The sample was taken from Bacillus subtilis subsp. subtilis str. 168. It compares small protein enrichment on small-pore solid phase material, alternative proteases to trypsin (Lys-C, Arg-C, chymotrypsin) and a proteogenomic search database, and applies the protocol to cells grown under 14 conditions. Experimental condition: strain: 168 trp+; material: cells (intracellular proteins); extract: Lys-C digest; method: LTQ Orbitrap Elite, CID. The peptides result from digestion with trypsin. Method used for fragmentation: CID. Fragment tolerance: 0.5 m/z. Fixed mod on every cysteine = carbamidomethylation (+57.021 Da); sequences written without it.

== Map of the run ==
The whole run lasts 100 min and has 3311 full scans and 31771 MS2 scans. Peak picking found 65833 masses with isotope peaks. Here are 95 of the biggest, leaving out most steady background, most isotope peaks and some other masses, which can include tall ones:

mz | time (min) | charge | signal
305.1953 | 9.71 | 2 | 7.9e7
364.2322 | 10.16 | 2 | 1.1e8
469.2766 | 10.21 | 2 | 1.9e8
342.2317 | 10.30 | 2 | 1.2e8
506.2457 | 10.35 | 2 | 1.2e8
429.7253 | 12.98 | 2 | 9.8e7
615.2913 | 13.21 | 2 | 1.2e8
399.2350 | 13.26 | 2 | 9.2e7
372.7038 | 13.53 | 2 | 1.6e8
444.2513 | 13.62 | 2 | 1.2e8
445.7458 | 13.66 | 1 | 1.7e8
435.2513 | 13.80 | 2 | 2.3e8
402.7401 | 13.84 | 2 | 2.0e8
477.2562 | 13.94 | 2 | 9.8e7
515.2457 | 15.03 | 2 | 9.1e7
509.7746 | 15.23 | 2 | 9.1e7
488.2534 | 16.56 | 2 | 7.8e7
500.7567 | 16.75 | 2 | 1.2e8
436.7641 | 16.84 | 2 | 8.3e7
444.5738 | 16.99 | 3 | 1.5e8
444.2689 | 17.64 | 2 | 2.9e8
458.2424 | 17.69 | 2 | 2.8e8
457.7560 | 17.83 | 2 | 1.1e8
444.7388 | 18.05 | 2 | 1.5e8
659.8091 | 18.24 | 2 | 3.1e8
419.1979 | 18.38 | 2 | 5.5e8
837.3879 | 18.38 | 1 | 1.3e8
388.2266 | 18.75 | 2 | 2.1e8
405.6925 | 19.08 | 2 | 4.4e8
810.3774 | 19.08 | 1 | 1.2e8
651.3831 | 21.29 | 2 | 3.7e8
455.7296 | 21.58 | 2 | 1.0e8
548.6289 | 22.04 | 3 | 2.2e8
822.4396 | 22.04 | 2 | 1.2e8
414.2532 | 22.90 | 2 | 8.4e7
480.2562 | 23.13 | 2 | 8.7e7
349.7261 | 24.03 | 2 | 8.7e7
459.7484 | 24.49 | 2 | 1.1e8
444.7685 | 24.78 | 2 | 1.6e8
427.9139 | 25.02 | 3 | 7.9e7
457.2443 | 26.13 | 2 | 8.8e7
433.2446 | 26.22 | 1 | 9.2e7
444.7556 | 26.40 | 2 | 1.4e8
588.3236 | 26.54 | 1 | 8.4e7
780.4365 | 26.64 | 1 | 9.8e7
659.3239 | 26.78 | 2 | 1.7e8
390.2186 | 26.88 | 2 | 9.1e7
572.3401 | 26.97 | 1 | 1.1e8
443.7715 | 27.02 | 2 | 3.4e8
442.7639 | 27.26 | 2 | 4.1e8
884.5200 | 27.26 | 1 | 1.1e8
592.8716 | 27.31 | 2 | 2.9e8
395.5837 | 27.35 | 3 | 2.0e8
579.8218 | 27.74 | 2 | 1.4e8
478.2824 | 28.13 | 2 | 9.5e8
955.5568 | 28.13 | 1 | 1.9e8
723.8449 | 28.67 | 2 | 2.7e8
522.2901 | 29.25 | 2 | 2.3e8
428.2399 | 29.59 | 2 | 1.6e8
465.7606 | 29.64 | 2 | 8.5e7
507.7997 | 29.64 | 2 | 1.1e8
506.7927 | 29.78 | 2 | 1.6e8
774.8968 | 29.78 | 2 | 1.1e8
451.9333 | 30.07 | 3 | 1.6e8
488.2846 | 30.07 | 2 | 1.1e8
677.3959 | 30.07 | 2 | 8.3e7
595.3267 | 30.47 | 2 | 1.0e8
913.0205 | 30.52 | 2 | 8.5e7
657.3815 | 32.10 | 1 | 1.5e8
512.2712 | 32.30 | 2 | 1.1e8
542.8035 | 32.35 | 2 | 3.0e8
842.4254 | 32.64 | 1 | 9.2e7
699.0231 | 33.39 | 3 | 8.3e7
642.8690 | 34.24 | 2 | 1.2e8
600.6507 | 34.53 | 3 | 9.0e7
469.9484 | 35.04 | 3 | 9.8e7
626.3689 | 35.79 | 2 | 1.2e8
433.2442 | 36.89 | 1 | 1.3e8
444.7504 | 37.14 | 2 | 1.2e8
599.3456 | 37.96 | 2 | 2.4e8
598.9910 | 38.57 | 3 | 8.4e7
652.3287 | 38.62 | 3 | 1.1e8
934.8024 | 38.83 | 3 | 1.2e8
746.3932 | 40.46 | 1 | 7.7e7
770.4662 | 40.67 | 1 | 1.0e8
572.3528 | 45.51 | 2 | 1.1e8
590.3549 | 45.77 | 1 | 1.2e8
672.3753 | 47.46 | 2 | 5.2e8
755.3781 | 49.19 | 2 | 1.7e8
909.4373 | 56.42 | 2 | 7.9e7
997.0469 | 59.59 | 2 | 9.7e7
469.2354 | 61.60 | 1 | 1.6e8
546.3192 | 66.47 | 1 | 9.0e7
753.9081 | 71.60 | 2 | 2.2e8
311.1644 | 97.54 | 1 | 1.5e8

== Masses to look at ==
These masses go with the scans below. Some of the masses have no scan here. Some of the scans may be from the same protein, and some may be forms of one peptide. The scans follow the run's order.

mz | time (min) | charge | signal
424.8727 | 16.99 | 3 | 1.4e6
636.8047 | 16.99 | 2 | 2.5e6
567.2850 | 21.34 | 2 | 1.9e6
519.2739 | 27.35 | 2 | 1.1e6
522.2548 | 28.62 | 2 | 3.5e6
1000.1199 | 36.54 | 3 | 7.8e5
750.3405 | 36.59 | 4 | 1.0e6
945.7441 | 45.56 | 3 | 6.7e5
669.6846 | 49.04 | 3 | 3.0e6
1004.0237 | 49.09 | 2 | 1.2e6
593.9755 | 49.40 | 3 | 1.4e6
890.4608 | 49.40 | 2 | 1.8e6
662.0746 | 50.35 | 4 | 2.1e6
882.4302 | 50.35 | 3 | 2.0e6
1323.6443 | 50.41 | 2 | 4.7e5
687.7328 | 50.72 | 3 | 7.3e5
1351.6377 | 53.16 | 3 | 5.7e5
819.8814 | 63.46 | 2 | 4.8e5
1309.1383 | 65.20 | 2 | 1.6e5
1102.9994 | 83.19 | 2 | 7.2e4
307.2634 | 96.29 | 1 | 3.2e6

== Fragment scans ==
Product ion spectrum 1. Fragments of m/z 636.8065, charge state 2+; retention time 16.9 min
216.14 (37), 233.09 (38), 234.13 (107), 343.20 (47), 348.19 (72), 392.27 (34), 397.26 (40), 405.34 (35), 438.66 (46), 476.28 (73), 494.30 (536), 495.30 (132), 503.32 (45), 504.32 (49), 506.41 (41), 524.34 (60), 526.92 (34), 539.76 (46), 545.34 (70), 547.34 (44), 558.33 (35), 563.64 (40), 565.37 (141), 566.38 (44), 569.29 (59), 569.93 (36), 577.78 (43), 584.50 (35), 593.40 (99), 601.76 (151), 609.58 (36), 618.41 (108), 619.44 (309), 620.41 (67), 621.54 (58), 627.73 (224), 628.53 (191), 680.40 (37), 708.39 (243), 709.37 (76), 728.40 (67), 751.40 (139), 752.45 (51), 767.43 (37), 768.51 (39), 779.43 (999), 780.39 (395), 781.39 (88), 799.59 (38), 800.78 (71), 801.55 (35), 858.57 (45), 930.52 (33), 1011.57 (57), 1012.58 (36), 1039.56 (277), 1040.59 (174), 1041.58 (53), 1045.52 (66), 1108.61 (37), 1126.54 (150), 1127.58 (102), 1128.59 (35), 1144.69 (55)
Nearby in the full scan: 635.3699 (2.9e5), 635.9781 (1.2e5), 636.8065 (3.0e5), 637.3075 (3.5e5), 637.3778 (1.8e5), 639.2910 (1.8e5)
Peak identities:
  234.13 y2 +SK
  397.26 y3 +Y
  494.30 y4 +P
  565.37 y5 +A
  728.40 y6 +Y
  799.59 y7 +A
  930.52 y8 +M
  1045.52 y9 +D
  601.76 y10(2+) +R
  343.20 b3 +ARD
  545.34 b5 +MA
  708.39 b6 +Y
  779.43 b7 +A
  1039.56 b9 +PY
  1126.54 b10 +S
  216.14 y2-H2O
  476.28 y4-H2O
  547.34 y5-H2O
  1108.61 b10-H2O
  680.40 a6
  751.40 a7
  1011.57 a9
  627.73 p-H2O(2+)
  495.30 y4+i
  566.38 y5+i
  709.37 b6+i
  780.39 b7+i
  1040.59 b9+i
  1127.58 b10+i
Interpretation: ARDMAYAPYSK
Probability: 99%
Protein: Cytidine deaminase (cdd, P19079)

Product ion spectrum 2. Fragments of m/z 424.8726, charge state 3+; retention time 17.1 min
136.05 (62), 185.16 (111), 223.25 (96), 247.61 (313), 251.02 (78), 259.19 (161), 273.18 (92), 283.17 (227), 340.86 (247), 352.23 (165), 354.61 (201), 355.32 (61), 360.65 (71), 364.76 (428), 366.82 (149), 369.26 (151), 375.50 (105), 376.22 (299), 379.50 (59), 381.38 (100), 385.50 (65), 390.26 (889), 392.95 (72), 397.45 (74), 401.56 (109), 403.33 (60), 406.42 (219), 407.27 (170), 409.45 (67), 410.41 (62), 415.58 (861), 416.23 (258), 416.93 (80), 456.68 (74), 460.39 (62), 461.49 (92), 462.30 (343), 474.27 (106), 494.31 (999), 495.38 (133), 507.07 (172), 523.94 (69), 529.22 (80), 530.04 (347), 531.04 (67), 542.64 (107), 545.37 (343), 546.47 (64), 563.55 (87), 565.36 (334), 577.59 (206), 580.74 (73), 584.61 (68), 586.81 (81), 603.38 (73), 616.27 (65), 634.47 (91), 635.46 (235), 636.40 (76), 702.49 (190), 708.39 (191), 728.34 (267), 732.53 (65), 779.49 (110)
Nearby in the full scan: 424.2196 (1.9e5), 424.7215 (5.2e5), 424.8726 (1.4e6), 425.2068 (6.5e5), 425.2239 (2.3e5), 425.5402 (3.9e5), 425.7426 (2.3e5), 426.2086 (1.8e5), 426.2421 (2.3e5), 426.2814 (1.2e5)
The same neutral mass as scan 1, at another charge and at about the same time. Shared peaks include scan 1's b5, b6, b7, y4, y5 and y6.
Peak identities:
  494.31 y4
  247.61 y4(2+)
  565.36 y5 +A
  283.17 y5(2+)
  728.34 y6 +Y
  364.76 y6(2+)
  401.56 y10(3+)
  474.27 b4
  545.37 b5 +A
  273.18 b5(2+)
  708.39 b6 +Y
  354.61 b6(2+)
  779.49 b7 +A
  390.26 b7(2+)
  381.38 b7-H2O(2+)
  136.05 Imm-Y
  495.38 y4+i
  546.47 b5+i
Interpretation: ARDMAYAPYSK
Probability: 99%
Protein: Cytidine deaminase (cdd, P19079)

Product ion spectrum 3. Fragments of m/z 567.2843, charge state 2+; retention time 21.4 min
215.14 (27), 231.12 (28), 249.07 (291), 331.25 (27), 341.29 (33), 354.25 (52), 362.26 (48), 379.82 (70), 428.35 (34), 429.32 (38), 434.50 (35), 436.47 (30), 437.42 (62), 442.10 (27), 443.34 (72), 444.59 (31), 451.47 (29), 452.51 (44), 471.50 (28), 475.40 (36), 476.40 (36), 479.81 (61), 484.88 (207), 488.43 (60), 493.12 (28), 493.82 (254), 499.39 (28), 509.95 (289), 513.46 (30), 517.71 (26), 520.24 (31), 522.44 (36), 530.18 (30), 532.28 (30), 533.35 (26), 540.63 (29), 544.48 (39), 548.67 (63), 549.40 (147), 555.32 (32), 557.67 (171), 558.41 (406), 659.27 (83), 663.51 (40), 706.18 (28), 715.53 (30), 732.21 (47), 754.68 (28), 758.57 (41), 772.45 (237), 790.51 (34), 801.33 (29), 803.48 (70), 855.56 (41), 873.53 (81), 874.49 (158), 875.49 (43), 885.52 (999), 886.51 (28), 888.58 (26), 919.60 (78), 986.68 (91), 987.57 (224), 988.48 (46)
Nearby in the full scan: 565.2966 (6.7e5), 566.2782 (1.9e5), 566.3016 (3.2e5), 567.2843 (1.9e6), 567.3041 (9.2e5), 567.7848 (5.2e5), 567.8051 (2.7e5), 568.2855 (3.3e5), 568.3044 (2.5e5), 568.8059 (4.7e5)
Peak identities:
  249.07 y2 +TE
  362.26 y3 +I
  475.40 y4 +L
  888.58 y7 +RQE
  530.18 b4
  659.27 b5 +E
  772.45 b6 +L
  885.52 b7 +I
  986.68 b8 +T
  493.82 b8(2+)
  231.12 y2-H2O
  558.41 p-H2O(2+)
  886.51 b7+i
Interpretation: MNRQELITE
Probability: 99%
Protein: Cytidine deaminase (cdd, P19079)

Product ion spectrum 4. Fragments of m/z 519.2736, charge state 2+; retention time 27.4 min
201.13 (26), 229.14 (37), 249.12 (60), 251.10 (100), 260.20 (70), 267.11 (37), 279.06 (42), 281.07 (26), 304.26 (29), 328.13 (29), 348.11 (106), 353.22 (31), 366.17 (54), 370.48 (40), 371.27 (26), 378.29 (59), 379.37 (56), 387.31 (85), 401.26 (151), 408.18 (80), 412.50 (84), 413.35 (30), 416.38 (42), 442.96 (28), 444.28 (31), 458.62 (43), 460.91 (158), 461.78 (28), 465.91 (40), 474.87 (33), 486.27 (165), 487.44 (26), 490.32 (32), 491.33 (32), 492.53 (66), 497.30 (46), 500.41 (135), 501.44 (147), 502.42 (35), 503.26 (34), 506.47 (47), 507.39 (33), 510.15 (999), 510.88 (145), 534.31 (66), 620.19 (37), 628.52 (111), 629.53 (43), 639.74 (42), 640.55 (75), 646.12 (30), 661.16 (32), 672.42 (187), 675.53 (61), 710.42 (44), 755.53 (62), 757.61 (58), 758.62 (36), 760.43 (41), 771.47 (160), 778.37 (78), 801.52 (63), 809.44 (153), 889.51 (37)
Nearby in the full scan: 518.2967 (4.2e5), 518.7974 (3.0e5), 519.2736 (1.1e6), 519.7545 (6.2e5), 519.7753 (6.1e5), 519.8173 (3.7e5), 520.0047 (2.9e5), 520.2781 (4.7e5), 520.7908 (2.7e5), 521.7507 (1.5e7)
Peak identities:
  260.20 y2 +LK
  486.27 y4 +PE
  672.42 y5 +W
  771.47 y6 +V
  267.11 b2 +EH
  366.17 b3 +V
  778.37 b6 +WPE
  249.12 b2-H2O
  348.11 b3-H2O
  534.31 b4-H2O
  760.43 b6-H2O
  510.15 p-H2O(2+)
  487.44 y4+i
Interpretation: EHVWPELK
Probability: 95%
Protein: UPF0738 protein YjbL (yjbL, O31610)

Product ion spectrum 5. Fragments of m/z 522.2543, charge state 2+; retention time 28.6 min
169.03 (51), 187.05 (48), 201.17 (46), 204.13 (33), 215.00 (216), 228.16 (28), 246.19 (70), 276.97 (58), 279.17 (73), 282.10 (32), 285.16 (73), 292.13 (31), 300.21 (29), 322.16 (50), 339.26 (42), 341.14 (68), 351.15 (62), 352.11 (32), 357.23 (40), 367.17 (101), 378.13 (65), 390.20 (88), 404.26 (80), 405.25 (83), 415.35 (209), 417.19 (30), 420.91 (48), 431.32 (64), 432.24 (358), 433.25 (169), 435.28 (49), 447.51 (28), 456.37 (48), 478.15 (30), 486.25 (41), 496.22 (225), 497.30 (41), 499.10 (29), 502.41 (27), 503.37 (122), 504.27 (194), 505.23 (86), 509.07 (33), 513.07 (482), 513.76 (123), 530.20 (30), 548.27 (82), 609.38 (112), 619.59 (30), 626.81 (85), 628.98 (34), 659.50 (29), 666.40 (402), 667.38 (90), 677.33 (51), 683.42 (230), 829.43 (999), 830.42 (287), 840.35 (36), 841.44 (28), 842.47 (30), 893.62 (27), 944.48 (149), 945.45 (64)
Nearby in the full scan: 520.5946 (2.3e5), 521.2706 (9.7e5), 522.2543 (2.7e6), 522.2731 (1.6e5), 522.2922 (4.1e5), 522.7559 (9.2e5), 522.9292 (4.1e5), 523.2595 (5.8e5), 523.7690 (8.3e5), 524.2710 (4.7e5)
Peak identities:
  204.13 y2 +GK
  367.17 y3 +Y
  496.22 y4 +E
  609.38 y5 +L
  666.40 y6 +G
  829.43 y7 +Y
  415.35 y7(2+)
  944.48 y8 +D
  215.00 b2 +VD
  378.13 b3 +Y
  435.28 b4 +G
  548.27 b5 +L
  677.33 b6 +E
  840.35 b7 +Y
  478.15 y4-H2O
  417.19 b4-H2O
  530.20 b5-H2O
  513.07 p-H2O(2+)
  497.30 y4+i
  667.38 y6+i
  830.42 y7+i
  945.45 y8+i
Interpretation: VDYGLEYGK
Probability: 99%
Protein: Adenine phosphoribosyltransferase (apt, O34443)

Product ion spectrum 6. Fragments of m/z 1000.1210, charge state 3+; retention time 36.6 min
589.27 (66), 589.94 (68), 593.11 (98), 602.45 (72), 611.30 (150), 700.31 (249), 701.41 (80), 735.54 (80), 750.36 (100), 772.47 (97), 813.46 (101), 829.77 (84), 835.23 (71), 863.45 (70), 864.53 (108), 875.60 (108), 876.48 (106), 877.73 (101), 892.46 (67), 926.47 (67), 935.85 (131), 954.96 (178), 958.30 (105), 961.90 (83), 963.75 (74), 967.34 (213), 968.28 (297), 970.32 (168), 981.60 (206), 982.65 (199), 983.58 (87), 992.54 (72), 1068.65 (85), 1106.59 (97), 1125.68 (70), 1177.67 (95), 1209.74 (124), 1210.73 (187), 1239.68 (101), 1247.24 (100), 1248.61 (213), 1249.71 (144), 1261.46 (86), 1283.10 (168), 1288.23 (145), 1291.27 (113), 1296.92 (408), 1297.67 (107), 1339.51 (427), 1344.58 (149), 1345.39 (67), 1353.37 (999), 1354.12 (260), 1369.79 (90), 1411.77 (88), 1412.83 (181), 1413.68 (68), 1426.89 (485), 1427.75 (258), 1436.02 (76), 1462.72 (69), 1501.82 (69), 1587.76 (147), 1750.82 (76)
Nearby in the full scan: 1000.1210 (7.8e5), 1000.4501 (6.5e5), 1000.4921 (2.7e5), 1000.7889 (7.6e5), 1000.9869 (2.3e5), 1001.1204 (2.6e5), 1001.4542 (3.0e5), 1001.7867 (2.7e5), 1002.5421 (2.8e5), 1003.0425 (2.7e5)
Peak identities:
  735.54 y6
  864.53 y7 +E
  935.85 y8 +A
  1209.74 y10 +NC
  1369.79 y11 +C
  1587.76 y13 +SM
  1750.82 y14 +Y
  967.34 y24(3+)
  863.45 b7
  992.54 b8 +E
  1106.59 b9 +N
  1177.67 b10 +A
  589.27 b10(2+)
  1248.61 b11 +A
  1411.77 b12 +Y
  1210.73 b20(2+)
  1261.46 b21(2+) +T
  1296.92 b22(2+) +A
  1353.37 b23(2+) +L
  1426.89 b24(2+) +F
  1249.71 b11+i
Interpretation: VYRGCNIENAAYSMCNCAERTALFK
Probability: 99%
Protein: Cytidine deaminase (cdd, P19079)

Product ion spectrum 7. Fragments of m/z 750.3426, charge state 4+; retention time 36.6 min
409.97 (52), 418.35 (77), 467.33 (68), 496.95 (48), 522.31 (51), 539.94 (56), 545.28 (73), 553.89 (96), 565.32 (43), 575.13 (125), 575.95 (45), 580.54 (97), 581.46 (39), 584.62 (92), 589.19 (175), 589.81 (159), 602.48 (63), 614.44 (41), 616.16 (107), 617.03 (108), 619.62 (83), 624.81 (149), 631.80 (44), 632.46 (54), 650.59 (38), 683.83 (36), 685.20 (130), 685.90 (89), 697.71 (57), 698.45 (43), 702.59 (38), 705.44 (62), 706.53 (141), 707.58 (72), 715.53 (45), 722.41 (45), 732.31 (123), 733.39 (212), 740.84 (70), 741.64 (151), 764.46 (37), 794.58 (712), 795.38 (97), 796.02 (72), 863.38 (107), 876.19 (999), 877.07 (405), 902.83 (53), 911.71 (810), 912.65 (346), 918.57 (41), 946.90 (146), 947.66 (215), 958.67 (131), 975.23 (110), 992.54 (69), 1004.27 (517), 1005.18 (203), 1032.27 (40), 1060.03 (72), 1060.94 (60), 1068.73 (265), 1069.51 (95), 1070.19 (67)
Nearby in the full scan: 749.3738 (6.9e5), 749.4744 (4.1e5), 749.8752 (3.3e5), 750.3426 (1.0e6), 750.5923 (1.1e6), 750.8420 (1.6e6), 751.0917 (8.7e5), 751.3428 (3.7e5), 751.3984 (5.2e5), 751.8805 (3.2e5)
Same neutral mass as scan 6, at another charge and at about the same time. The peaks in common include scan 6's b7, b8 and b10(2+).
Peak identities:
  794.58 y13(2+)
  876.19 y14(2+) +Y
  584.62 y14(3+)
  911.71 y15(2+) +A
  946.90 y16(2+) +A
  1004.27 y17(2+) +N
  1068.73 y18(2+) +E
  863.38 b7
  992.54 b8 +E
  553.89 b9(2+) +N
  589.19 b10(2+) +A
  624.81 b11(2+) +A
  706.53 b12(2+) +Y
  732.31 b6-H2O
  733.39 b6-NH3
Interpretation: VYRGCNIENAAYSMCNCAERTALFK
Probability: 90%
Protein: Cytidine deaminase (cdd, P19079)

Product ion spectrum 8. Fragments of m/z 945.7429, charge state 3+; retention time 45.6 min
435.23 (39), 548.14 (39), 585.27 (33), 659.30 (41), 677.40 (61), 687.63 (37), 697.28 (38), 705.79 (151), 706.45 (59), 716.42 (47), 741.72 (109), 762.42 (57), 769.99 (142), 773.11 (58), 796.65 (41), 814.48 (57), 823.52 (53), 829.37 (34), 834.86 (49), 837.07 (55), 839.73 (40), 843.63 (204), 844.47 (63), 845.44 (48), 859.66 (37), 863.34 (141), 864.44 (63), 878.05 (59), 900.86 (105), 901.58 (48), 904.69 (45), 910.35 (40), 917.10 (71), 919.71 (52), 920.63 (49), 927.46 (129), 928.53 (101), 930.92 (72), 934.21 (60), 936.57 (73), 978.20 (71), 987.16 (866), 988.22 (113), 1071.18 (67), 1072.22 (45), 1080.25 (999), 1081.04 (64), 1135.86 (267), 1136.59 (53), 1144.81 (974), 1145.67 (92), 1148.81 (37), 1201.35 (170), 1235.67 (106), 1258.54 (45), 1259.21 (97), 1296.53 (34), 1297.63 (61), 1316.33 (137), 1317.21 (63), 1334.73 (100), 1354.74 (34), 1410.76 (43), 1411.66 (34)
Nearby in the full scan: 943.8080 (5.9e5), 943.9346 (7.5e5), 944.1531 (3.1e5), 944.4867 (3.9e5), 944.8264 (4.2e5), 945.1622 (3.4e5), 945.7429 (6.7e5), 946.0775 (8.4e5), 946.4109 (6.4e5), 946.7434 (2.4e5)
Peak identities:
  762.42 y6
  1410.76 y12
  705.79 y12(2+)
  741.72 y13(2+) +A
  769.99 y14(2+) +G
  843.63 y15(2+) +F
  900.86 y16(2+) +D
  987.16 y18(2+) +GD
  1080.25 y19(2+) +W
  1144.81 y20(2+) +E
  1201.35 y21(2+) +I
  1258.54 y22(2+) +D
  1316.33 y23(2+) +D
  435.23 b4
  548.14 b5 +I
  677.40 b6 +E
  863.34 b7 +W
  1297.63 b11
  659.30 b6-H2O
  1135.86 y20-H2O(2+) or y20-NH3(2+)
  864.44 b7+i
  1411.66 y12+i
Interpretation: GFDDIEWGDDFGAPHETAIAEHYDK
Probability: 99%
Protein: Asparagine--tRNA ligase (asnS, P39772)

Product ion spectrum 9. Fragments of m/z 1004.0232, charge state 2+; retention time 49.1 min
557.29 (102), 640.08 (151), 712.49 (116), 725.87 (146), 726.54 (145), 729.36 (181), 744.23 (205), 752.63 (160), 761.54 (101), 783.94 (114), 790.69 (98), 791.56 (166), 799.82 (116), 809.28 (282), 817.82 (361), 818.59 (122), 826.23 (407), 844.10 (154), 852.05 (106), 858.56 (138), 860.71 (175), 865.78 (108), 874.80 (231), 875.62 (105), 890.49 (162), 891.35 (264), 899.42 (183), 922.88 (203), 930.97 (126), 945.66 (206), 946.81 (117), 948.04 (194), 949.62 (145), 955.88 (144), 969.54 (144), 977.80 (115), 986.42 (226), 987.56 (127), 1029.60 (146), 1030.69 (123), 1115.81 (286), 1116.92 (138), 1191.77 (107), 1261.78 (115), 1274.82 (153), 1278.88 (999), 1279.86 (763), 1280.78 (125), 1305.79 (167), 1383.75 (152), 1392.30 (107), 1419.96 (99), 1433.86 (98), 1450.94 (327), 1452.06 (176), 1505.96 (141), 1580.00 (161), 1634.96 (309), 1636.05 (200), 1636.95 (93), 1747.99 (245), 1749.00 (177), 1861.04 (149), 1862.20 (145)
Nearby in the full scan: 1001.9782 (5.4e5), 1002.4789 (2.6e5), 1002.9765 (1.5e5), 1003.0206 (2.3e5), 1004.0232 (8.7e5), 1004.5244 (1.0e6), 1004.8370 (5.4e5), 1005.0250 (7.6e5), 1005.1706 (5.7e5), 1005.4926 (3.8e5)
Peak identities:
  858.56 y7
  945.66 y8 +S
  1115.81 y10 +GL
  1278.88 y11 +Y
  640.08 y11(2+)
  1450.94 y13 +GD
  1580.00 y14 +E
  790.69 y14(2+)
  826.23 y15(2+) +A
  890.49 y16(2+) +E
  557.29 b5
  729.36 b7 +GD
  949.62 b9 +YG
  1305.79 b12 +LSR
  1505.96 b14 +LS
  1634.96 b15 +E
  817.82 b15(2+)
  1747.99 b16 +L
  1861.04 b17 +I
  1433.86 y13-NH3
  712.49 b7-NH3
  946.81 y8+i
  1116.92 y10+i
  1279.86 y11+i
  1452.06 y13+i
  1636.05 b15+i
  1749.00 b16+i
  1862.20 b17+i
Interpretation: INEAEGDYGLSRLSELIK
Probability: 99%
Protein: Putative pre-16S rRNA nuclease (yrrK, O34634)

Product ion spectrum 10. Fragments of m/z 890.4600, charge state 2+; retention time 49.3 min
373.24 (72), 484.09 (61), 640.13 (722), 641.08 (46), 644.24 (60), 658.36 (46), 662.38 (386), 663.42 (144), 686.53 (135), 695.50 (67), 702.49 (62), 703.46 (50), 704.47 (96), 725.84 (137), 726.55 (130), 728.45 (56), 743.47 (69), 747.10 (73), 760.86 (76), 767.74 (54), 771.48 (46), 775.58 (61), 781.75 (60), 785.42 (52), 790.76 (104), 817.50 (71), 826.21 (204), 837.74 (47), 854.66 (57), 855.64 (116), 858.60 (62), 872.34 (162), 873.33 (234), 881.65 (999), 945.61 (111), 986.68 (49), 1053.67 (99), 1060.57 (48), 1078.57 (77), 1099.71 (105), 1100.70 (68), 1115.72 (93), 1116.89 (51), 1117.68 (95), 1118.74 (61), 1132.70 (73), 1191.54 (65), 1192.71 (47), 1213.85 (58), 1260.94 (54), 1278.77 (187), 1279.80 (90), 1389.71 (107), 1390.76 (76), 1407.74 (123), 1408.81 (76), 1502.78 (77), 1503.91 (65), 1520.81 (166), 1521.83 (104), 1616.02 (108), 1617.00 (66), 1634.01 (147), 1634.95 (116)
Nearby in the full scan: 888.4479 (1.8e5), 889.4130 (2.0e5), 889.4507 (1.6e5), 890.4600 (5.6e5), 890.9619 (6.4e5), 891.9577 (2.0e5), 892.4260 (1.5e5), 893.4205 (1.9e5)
Relative to scan 9, this peptide measures about 227.13 Da lighter. Shared peaks include that scan's y7, y8, y10, y14(2+) and y15(2+). Moved by the same mass: that scan's b12 to 1078.57 (b10 here), b15 to 1407.74 (b13 here), b16 to 1520.81 (b14 here).
Peak identities:
  373.24 y3 +LIK
  702.49 y6 +LSE
  858.60 y7 +R
  945.61 y8 +S
  1115.72 y10 +GL
  725.84 y13(2+) +GDY
  790.76 y14(2+) +E
  826.21 y15(2+) +A
  1078.57 b10
  1191.54 b11 +L
  1407.74 b13 +SE
  1520.81 b14 +L
  1260.94 y11-H2O
  1060.57 b10-H2O
  1389.71 b13-H2O
  1502.78 b14-H2O
  1616.02 b15-H2O
  640.13 y11(2+) or b12(2+)
  704.47 b13(2+) or b7-H2O
  1278.77 y11 or b12
  1634.01 b15 or y15-NH3
  881.65 p-H2O(2+)
  1116.89 y10+i
  1192.71 b11+i
  1408.81 b13+i
  1521.83 b14+i
Interpretation: EAEGDYGLSRLSELIK
Probability: 99%
Protein: Putative pre-16S rRNA nuclease (yrrK, O34634)

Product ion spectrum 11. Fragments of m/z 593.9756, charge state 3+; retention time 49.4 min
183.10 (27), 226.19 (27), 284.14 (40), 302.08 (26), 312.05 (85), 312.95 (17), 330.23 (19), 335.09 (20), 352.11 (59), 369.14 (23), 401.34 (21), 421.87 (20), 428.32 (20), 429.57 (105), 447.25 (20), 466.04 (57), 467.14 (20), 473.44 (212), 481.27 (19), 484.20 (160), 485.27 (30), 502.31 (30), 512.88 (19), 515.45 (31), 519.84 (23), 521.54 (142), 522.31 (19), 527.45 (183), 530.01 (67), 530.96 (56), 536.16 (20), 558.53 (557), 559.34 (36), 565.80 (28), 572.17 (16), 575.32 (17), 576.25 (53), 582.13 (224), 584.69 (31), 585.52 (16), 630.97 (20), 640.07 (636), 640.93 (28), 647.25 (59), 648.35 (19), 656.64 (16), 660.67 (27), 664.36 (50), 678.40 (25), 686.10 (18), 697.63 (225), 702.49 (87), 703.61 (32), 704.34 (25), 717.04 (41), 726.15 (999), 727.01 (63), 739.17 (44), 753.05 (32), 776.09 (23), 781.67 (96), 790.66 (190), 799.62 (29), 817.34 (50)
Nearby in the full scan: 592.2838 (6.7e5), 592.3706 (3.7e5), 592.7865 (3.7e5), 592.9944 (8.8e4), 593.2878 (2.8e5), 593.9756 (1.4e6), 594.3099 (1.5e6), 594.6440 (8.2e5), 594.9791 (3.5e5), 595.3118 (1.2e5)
The same neutral mass as scan 10, at another charge and at about the same time. Shared peaks include scan 10's y6, y13(2+) and y14(2+).
Peak identities:
  702.49 y6
  473.44 y8(2+) +SR
  530.01 y9(2+) +L
  558.53 y10(2+) +G
  697.63 y12(2+) +DY
  726.15 y13(2+) +G
  790.66 y14(2+) +E
  527.45 y14(3+)
  781.67 y14-H2O(2+)
  183.10 b2-H2O
  312.05 b3-H2O
  369.14 b4-H2O
  647.25 b6-H2O
  302.08 a3
  484.20 b5-H2O or y4-H2O
  640.07 y11(2+) or b12(2+)
  648.35 b6-H2O+i
  703.61 y6+i
Interpretation: EAEGDYGLSRLSELIK
Probability: 99%
Protein: Putative pre-16S rRNA nuclease (yrrK, O34634)

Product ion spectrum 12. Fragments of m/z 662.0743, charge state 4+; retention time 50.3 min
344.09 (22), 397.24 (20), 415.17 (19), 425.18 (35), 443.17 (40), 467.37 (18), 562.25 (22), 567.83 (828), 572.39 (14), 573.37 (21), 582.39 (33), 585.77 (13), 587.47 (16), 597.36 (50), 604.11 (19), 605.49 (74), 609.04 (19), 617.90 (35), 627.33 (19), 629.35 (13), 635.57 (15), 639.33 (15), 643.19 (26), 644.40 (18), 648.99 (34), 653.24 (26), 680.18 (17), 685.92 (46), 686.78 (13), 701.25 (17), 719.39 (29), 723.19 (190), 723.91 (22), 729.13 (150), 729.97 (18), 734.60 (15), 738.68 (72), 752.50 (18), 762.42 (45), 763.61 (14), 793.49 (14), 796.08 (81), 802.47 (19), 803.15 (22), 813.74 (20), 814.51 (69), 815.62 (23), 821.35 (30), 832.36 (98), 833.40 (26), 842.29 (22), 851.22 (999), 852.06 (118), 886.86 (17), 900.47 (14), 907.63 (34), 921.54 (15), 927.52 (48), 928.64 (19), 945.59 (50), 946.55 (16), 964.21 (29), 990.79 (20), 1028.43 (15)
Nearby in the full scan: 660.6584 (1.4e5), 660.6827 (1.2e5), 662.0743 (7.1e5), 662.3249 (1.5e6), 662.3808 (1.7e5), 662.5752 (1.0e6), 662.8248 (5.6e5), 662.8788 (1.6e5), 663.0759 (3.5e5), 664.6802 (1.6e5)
Peak identities:
  738.68 y12(2+)
  851.22 y15(2+) +PGA
  567.83 y15(3+)
  907.63 y16(2+) +L
  964.21 y17(2+) +L
  729.13 y19(3+) +EE
  719.39 b6
  832.36 b7 +L
  945.59 b8 +L
  723.19 y19-H2O(3+)
  443.17 b4-H2O
  814.51 b7-H2O
  927.52 b8-H2O
  796.08 y21(3+) or b21(3+)
  815.62 b7-H2O+i
  833.40 b7+i
  928.64 b8-H2O+i
  946.55 b8+i
Interpretation: EMTVEELLPGAFSSEDLHDERKL
Probability: 90%
Protein: Cytidine deaminase (cdd, P19079)

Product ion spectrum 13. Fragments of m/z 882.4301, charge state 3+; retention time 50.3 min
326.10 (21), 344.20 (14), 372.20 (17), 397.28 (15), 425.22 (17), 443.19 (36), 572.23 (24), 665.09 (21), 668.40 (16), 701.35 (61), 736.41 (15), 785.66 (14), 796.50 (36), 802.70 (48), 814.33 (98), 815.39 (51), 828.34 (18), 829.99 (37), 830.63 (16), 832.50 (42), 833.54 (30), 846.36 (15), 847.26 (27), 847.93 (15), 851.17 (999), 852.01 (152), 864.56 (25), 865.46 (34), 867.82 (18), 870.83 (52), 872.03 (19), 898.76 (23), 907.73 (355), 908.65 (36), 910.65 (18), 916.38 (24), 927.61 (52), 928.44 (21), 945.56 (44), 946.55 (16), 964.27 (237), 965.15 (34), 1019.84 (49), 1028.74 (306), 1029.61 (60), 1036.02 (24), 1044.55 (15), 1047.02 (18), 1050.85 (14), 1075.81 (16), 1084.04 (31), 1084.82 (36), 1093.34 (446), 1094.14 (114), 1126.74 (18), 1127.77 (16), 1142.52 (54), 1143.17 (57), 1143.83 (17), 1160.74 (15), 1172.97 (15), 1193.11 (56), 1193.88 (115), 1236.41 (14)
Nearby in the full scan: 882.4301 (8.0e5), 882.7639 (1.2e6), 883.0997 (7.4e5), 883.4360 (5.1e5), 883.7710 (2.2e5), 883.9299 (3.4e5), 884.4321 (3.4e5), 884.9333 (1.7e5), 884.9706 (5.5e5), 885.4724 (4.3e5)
The same neutral mass as scan 12, at another charge and at about the same time. The peaks in common include scan 12's b7, b8, y15(2+), y16(2+) and y17(2+).
Peak identities:
  665.09 y11(2+)
  851.17 y15(2+)
  907.73 y16(2+) +L
  964.27 y17(2+) +L
  1028.74 y18(2+) +E
  1093.34 y19(2+) +E
  1193.11 y21(2+) +TV
  832.50 b7
  945.56 b8 +L
  1193.88 b21(2+)
  443.19 b4-H2O
  572.23 b5-H2O
  701.35 b6-H2O
  814.33 b7-H2O
  815.39 b7-H2O+i
  946.55 b8+i
Interpretation: EMTVEELLPGAFSSEDLHDERKL
Probability: 99%
Protein: Cytidine deaminase (cdd, P19079)

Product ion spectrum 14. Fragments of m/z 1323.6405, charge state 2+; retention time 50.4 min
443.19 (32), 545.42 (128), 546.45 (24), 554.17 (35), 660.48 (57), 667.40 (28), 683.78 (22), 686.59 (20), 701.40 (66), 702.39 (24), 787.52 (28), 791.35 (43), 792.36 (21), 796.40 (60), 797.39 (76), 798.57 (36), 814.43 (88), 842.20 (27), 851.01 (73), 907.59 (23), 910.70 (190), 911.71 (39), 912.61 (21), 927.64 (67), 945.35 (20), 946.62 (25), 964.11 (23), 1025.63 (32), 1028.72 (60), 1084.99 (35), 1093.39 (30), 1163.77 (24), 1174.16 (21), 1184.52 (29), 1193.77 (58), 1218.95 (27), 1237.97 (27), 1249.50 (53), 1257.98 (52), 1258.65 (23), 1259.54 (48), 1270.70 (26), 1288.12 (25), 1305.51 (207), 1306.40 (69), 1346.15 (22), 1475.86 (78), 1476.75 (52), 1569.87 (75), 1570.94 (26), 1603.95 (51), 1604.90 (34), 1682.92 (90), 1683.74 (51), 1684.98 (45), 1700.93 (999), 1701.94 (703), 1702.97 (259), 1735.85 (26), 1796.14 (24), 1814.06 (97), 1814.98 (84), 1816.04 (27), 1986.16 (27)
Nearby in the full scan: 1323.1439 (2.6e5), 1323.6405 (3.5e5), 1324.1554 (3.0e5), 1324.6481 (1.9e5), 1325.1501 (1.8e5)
Peak identities:
  545.42 y4
  660.48 y5 +D
  797.39 y6 +H
  910.70 y7 +L
  1025.63 y8 +D
  1475.86 y12
  1603.95 y14 +GA
  1700.93 y15 +P
  851.01 y15(2+)
  1814.06 y16 +L
  907.59 y16(2+)
  964.11 y17(2+) +L
  1028.72 y18(2+) +E
  1735.85 b16
  1986.16 b18 +LH
  1682.92 y15-H2O
  1796.14 y16-H2O
  443.19 b4-H2O
  701.40 b6-H2O
  814.43 b7-H2O
  927.64 b8-H2O
  546.45 y4+i
  702.39 b6-H2O+i
  798.57 y6+i
  911.71 y7+i
  1476.75 y12+i
  1604.90 y14+i
  1683.74 y15-H2O+i
  1701.94 y15+i
  1814.98 y16+i
Interpretation: EMTVEELLPGAFSSEDLHDERKL selected as M+1
Probability: 99%
Protein: Cytidine deaminase (cdd, P19079)

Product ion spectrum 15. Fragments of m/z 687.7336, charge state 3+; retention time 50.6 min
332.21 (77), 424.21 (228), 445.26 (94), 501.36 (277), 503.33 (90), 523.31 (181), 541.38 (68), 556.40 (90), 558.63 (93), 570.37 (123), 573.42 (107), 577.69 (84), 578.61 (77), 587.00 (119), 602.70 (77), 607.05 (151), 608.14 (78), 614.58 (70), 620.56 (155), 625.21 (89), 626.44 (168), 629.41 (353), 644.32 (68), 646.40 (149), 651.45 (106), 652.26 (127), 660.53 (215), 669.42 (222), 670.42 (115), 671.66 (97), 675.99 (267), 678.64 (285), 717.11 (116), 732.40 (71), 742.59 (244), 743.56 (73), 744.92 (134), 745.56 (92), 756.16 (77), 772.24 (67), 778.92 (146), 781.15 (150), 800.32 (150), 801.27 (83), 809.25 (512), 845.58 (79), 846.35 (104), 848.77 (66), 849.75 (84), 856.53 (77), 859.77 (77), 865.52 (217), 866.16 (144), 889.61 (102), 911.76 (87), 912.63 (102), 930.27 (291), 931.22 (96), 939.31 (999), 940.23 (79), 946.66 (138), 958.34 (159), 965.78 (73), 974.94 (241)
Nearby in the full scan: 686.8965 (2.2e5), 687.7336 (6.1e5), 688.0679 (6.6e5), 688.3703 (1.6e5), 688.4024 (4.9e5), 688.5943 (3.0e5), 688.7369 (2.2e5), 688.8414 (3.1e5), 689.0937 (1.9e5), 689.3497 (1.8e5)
Peak identities:
  501.36 y5
  629.41 y6 +Q
  742.59 y7 +I
  889.61 y8 +F
  946.66 y9 +G
  744.92 y14(2+)
  809.25 y15(2+) +Q
  865.52 y16(2+) +L
  939.31 y17(2+) +F
  974.94 y18(2+) +A
  332.21 b3 +IAF
  445.26 b4 +L
  573.42 b5 +Q
  558.63 b10(2+)
  587.00 b11(2+) +G
  660.53 b12(2+) +F
  717.11 b13(2+) +I
  781.15 b14(2+) +Q
  958.34 b18(2+)
  856.53 y16-H2O(2+)
  965.78 y18-H2O(2+)
  556.40 b5-NH3
  669.42 b6-NH3
  670.42 b6-NH3+i
  743.56 y7+i
Interpretation: IAFLQLRDGTGFIQGVVVK
Probability: 99%
Protein: Asparagine--tRNA ligase (asnS, P39772)

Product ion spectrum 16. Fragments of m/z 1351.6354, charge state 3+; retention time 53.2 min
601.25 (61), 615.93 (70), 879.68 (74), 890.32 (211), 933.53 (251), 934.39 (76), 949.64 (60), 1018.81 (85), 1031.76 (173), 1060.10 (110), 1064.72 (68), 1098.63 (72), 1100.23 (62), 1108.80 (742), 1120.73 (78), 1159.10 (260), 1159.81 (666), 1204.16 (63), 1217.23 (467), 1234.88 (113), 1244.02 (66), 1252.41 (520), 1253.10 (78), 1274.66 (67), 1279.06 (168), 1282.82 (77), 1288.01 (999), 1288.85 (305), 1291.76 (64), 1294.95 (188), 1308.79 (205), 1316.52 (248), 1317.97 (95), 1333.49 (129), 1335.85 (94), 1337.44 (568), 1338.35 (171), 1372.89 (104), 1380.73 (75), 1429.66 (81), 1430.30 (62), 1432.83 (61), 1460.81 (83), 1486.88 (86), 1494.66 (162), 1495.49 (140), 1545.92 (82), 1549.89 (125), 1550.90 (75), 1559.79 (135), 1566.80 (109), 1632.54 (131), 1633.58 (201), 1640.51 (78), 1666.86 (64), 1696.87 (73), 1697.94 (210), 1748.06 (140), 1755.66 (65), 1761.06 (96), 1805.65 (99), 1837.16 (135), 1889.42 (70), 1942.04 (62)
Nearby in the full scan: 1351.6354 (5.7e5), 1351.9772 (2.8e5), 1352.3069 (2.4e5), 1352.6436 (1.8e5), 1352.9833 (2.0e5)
Peak identities:
  949.64 y8
  933.53 y16(2+)
  1031.76 y18(2+) +PV
  1060.10 y19(2+) +G
  1108.80 y20(2+) +P
  1159.10 y21(2+) +T
  1252.41 y23(2+) +AD
  1288.01 y24(2+) +A
  1337.44 y25(2+) +V
  1372.89 y26(2+) +A
  1429.66 y27(2+) +L
  1494.66 y28(2+) +M
  1632.54 y30(2+) +FQ
  1696.87 y31(2+) +E
  1308.79 b12
  1460.81 b14-H2O
  1279.06 y24-NH3(2+) or y24-H2O(2+)
  1294.95 b26(2+) or y36(3+)
  1549.89 b15 or y29-H2O(2+)
Interpretation: AVSEGDTEFQMLAVAADTPGPVSPCGACRQVISELCTK selected as M+1
Probability: 50%
Other contenders: AVSEGDTEFQMLAVAADTPGPVSPCGACRQ(deam)VISELCTK (30%)
Either deamidation, or the instrument picked a heavier isotope.
Protein: Cytidine deaminase (cdd, P19079), if the peptide is right

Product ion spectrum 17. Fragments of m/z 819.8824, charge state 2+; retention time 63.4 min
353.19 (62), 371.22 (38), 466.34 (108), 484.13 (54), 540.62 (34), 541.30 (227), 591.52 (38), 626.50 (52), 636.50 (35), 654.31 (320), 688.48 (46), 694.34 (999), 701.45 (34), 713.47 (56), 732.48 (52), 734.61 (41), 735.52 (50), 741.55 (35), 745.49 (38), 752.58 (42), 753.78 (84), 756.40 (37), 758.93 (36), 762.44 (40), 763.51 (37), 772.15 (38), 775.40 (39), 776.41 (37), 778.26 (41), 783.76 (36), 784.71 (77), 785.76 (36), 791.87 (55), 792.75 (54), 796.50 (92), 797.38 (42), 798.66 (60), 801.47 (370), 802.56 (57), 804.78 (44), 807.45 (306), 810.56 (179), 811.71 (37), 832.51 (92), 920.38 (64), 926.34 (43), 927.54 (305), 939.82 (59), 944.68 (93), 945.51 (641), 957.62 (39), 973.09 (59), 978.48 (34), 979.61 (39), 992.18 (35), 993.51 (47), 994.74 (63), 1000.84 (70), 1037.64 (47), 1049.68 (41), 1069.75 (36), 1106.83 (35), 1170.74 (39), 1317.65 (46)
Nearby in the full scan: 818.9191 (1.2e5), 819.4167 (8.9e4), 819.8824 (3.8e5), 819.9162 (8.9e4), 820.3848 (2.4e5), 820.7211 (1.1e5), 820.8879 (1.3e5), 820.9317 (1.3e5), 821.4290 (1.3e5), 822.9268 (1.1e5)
Peak identities:
  694.34 y7
  807.45 y8 +L
  1049.68 y10 +EL
  832.51 b7
  945.51 b8 +L
  1170.74 b11 +PGA
  1317.65 b12 +F
  701.45 b6-H2O
  927.54 b8-H2O
Interpretation: EMTVEELLPGAFSSE
Probability: 99%
Protein: Cytidine deaminase (cdd, P19079)

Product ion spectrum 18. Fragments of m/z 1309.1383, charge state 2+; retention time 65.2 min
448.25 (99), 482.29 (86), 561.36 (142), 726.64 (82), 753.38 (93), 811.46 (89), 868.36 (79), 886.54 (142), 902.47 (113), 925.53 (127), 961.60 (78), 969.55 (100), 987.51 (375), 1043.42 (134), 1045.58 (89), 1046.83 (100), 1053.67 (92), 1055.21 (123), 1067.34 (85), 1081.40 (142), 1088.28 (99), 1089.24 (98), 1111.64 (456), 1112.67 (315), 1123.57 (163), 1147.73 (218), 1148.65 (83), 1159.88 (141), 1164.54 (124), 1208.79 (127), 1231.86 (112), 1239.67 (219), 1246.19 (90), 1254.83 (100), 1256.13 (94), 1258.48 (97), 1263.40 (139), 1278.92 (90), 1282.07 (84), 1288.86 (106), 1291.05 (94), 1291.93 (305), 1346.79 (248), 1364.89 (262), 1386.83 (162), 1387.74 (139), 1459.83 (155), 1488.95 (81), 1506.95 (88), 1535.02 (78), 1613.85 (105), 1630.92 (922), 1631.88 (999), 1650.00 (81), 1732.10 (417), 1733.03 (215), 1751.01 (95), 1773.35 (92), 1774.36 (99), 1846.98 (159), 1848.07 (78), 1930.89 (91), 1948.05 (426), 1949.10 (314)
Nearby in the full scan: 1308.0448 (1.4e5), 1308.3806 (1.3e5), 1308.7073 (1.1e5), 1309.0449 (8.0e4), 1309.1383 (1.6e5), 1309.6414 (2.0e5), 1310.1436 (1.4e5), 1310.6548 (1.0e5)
Peak identities:
  448.25 y4
  561.36 y5 +L
  811.46 y7 +SY
  925.53 y8 +N
  1111.64 y10 +GE
  1239.67 y11 +Q
  1386.83 y12 +F
  1630.92 y14 +PF
  1732.10 y15 +T
  1846.98 y16 +D
  1948.05 y17 +T
  886.54 b9
  987.51 b10 +T
  1231.86 b12 +PF
  1506.95 b14 +FQ
  1613.85 y14-NH3
  868.36 b9-H2O
  969.55 b10-H2O
  1488.95 b14-H2O
  1112.67 y10+i
  1387.74 y12+i
  1631.88 y14+i
  1733.03 y15+i
  1848.07 y16+i
  1949.10 y17+i
Interpretation: ADAISVLTDTPFFQGENSYLSDVK
Probability: 50%
Other contenders: ADALSVLTDTPFFQGENSYLSDVK (50%)
These differ only by I and L, which have the same mass.
Protein: Indole-3-glycerol phosphate synthase (trpC, P03964)

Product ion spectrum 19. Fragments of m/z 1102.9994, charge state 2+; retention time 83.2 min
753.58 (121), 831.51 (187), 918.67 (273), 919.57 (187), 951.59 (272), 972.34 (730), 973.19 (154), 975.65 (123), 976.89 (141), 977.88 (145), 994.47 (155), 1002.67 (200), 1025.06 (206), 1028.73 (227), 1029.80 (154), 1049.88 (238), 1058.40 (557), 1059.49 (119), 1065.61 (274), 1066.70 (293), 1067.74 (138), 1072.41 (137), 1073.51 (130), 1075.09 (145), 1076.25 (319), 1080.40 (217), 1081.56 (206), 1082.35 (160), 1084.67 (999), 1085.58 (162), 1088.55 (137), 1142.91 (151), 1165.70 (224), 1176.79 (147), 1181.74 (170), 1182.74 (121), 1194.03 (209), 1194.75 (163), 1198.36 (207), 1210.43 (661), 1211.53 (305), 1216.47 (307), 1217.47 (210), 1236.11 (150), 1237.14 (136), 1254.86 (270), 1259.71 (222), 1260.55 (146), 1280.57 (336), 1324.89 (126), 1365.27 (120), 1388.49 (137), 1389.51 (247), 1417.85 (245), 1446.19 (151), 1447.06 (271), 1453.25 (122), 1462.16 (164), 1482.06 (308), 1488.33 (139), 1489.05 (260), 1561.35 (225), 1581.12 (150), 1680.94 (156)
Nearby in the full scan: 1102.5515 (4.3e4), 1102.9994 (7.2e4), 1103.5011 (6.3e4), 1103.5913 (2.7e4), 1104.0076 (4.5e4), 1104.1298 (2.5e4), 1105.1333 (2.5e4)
Peak identities:
  1254.86 y11
  1417.85 y12 +Y
  1489.05 y13 +A
  951.59 b9
  1680.94 b15
  1194.75 b11-NH3
Interpretation: SNDEN(deam)GVAYFIDQLLSGQYA
Probability: 50%
Other contenders: SN(deam)DENGVAYFIDQLLSGQYA (10%)
The peaks do not settle the modification site.
Protein: 5-amino-6-(5-phospho-D-ribitylamino)uracil phosphatase YwtE (ywtE, P96741), if the peptide is right

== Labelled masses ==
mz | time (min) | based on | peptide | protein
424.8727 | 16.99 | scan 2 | ARDMAYAPYSK | cdd
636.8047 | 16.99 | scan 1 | ARDMAYAPYSK | cdd
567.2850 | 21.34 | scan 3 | MNRQELITE | cdd
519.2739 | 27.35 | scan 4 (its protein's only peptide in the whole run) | EHVWPELK | yjbL (rests on one peptide)
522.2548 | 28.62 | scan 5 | VDYGLEYGK | apt
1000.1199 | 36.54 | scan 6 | VYRGCNIENAAYSMCNCAERTALFK | cdd
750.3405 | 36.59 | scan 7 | VYRGCNIENAAYSMCNCAERTALFK | cdd
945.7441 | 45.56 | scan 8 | GFDDIEWGDDFGAPHETAIAEHYDK | asnS
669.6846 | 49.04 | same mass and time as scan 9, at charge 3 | INEAEGDYGLSRLSELIK | yrrK
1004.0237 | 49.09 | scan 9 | INEAEGDYGLSRLSELIK | yrrK
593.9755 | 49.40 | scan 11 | EAEGDYGLSRLSELIK | yrrK
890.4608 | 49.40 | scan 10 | EAEGDYGLSRLSELIK | yrrK
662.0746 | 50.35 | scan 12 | EMTVEELLPGAFSSEDLHDERKL | cdd
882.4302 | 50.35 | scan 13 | EMTVEELLPGAFSSEDLHDERKL | cdd
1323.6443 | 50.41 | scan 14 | EMTVEELLPGAFSSEDLHDERKL selected as M+1 | cdd
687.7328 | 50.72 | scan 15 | IAFLQLRDGTGFIQGVVVK | asnS
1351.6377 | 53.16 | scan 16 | AVSEGDTEFQMLAVAADTPGPVSPCGACRQVISELCTK selected as M+1 (only a guess) | cdd, if the peptide is right
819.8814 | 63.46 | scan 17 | EMTVEELLPGAFSSE | cdd
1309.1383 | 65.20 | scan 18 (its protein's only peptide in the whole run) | ADAISVLTDTPFFQGENSYLSDVK (I or L uncertain) | trpC (rests on one peptide)
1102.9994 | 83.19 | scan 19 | SNDEN(deam)GVAYFIDQLLSGQYA (only a guess) | ywtE, if the peptide is right
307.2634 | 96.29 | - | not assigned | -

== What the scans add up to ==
- Scans 1, 2, 3, 6, 7, 12, 13, 14 and 17: 5 peptides of Cytidine deaminase (cdd, P19079). These scans cover residues 1-9, 13-23, 37-61 and 114-136 of its 136 residues. Scan 16 may belong here too.
- Scans 8 and 15: 2 peptides of Asparagine--tRNA ligase (asnS, P39772). These scans cover residues 31-49 and 290-314 of its 430 residues.
- Scans 9, 10 and 11: 2 peptides of Putative pre-16S rRNA nuclease (yrrK, O34634). These scans cover residues 33-50 of its 138 residues.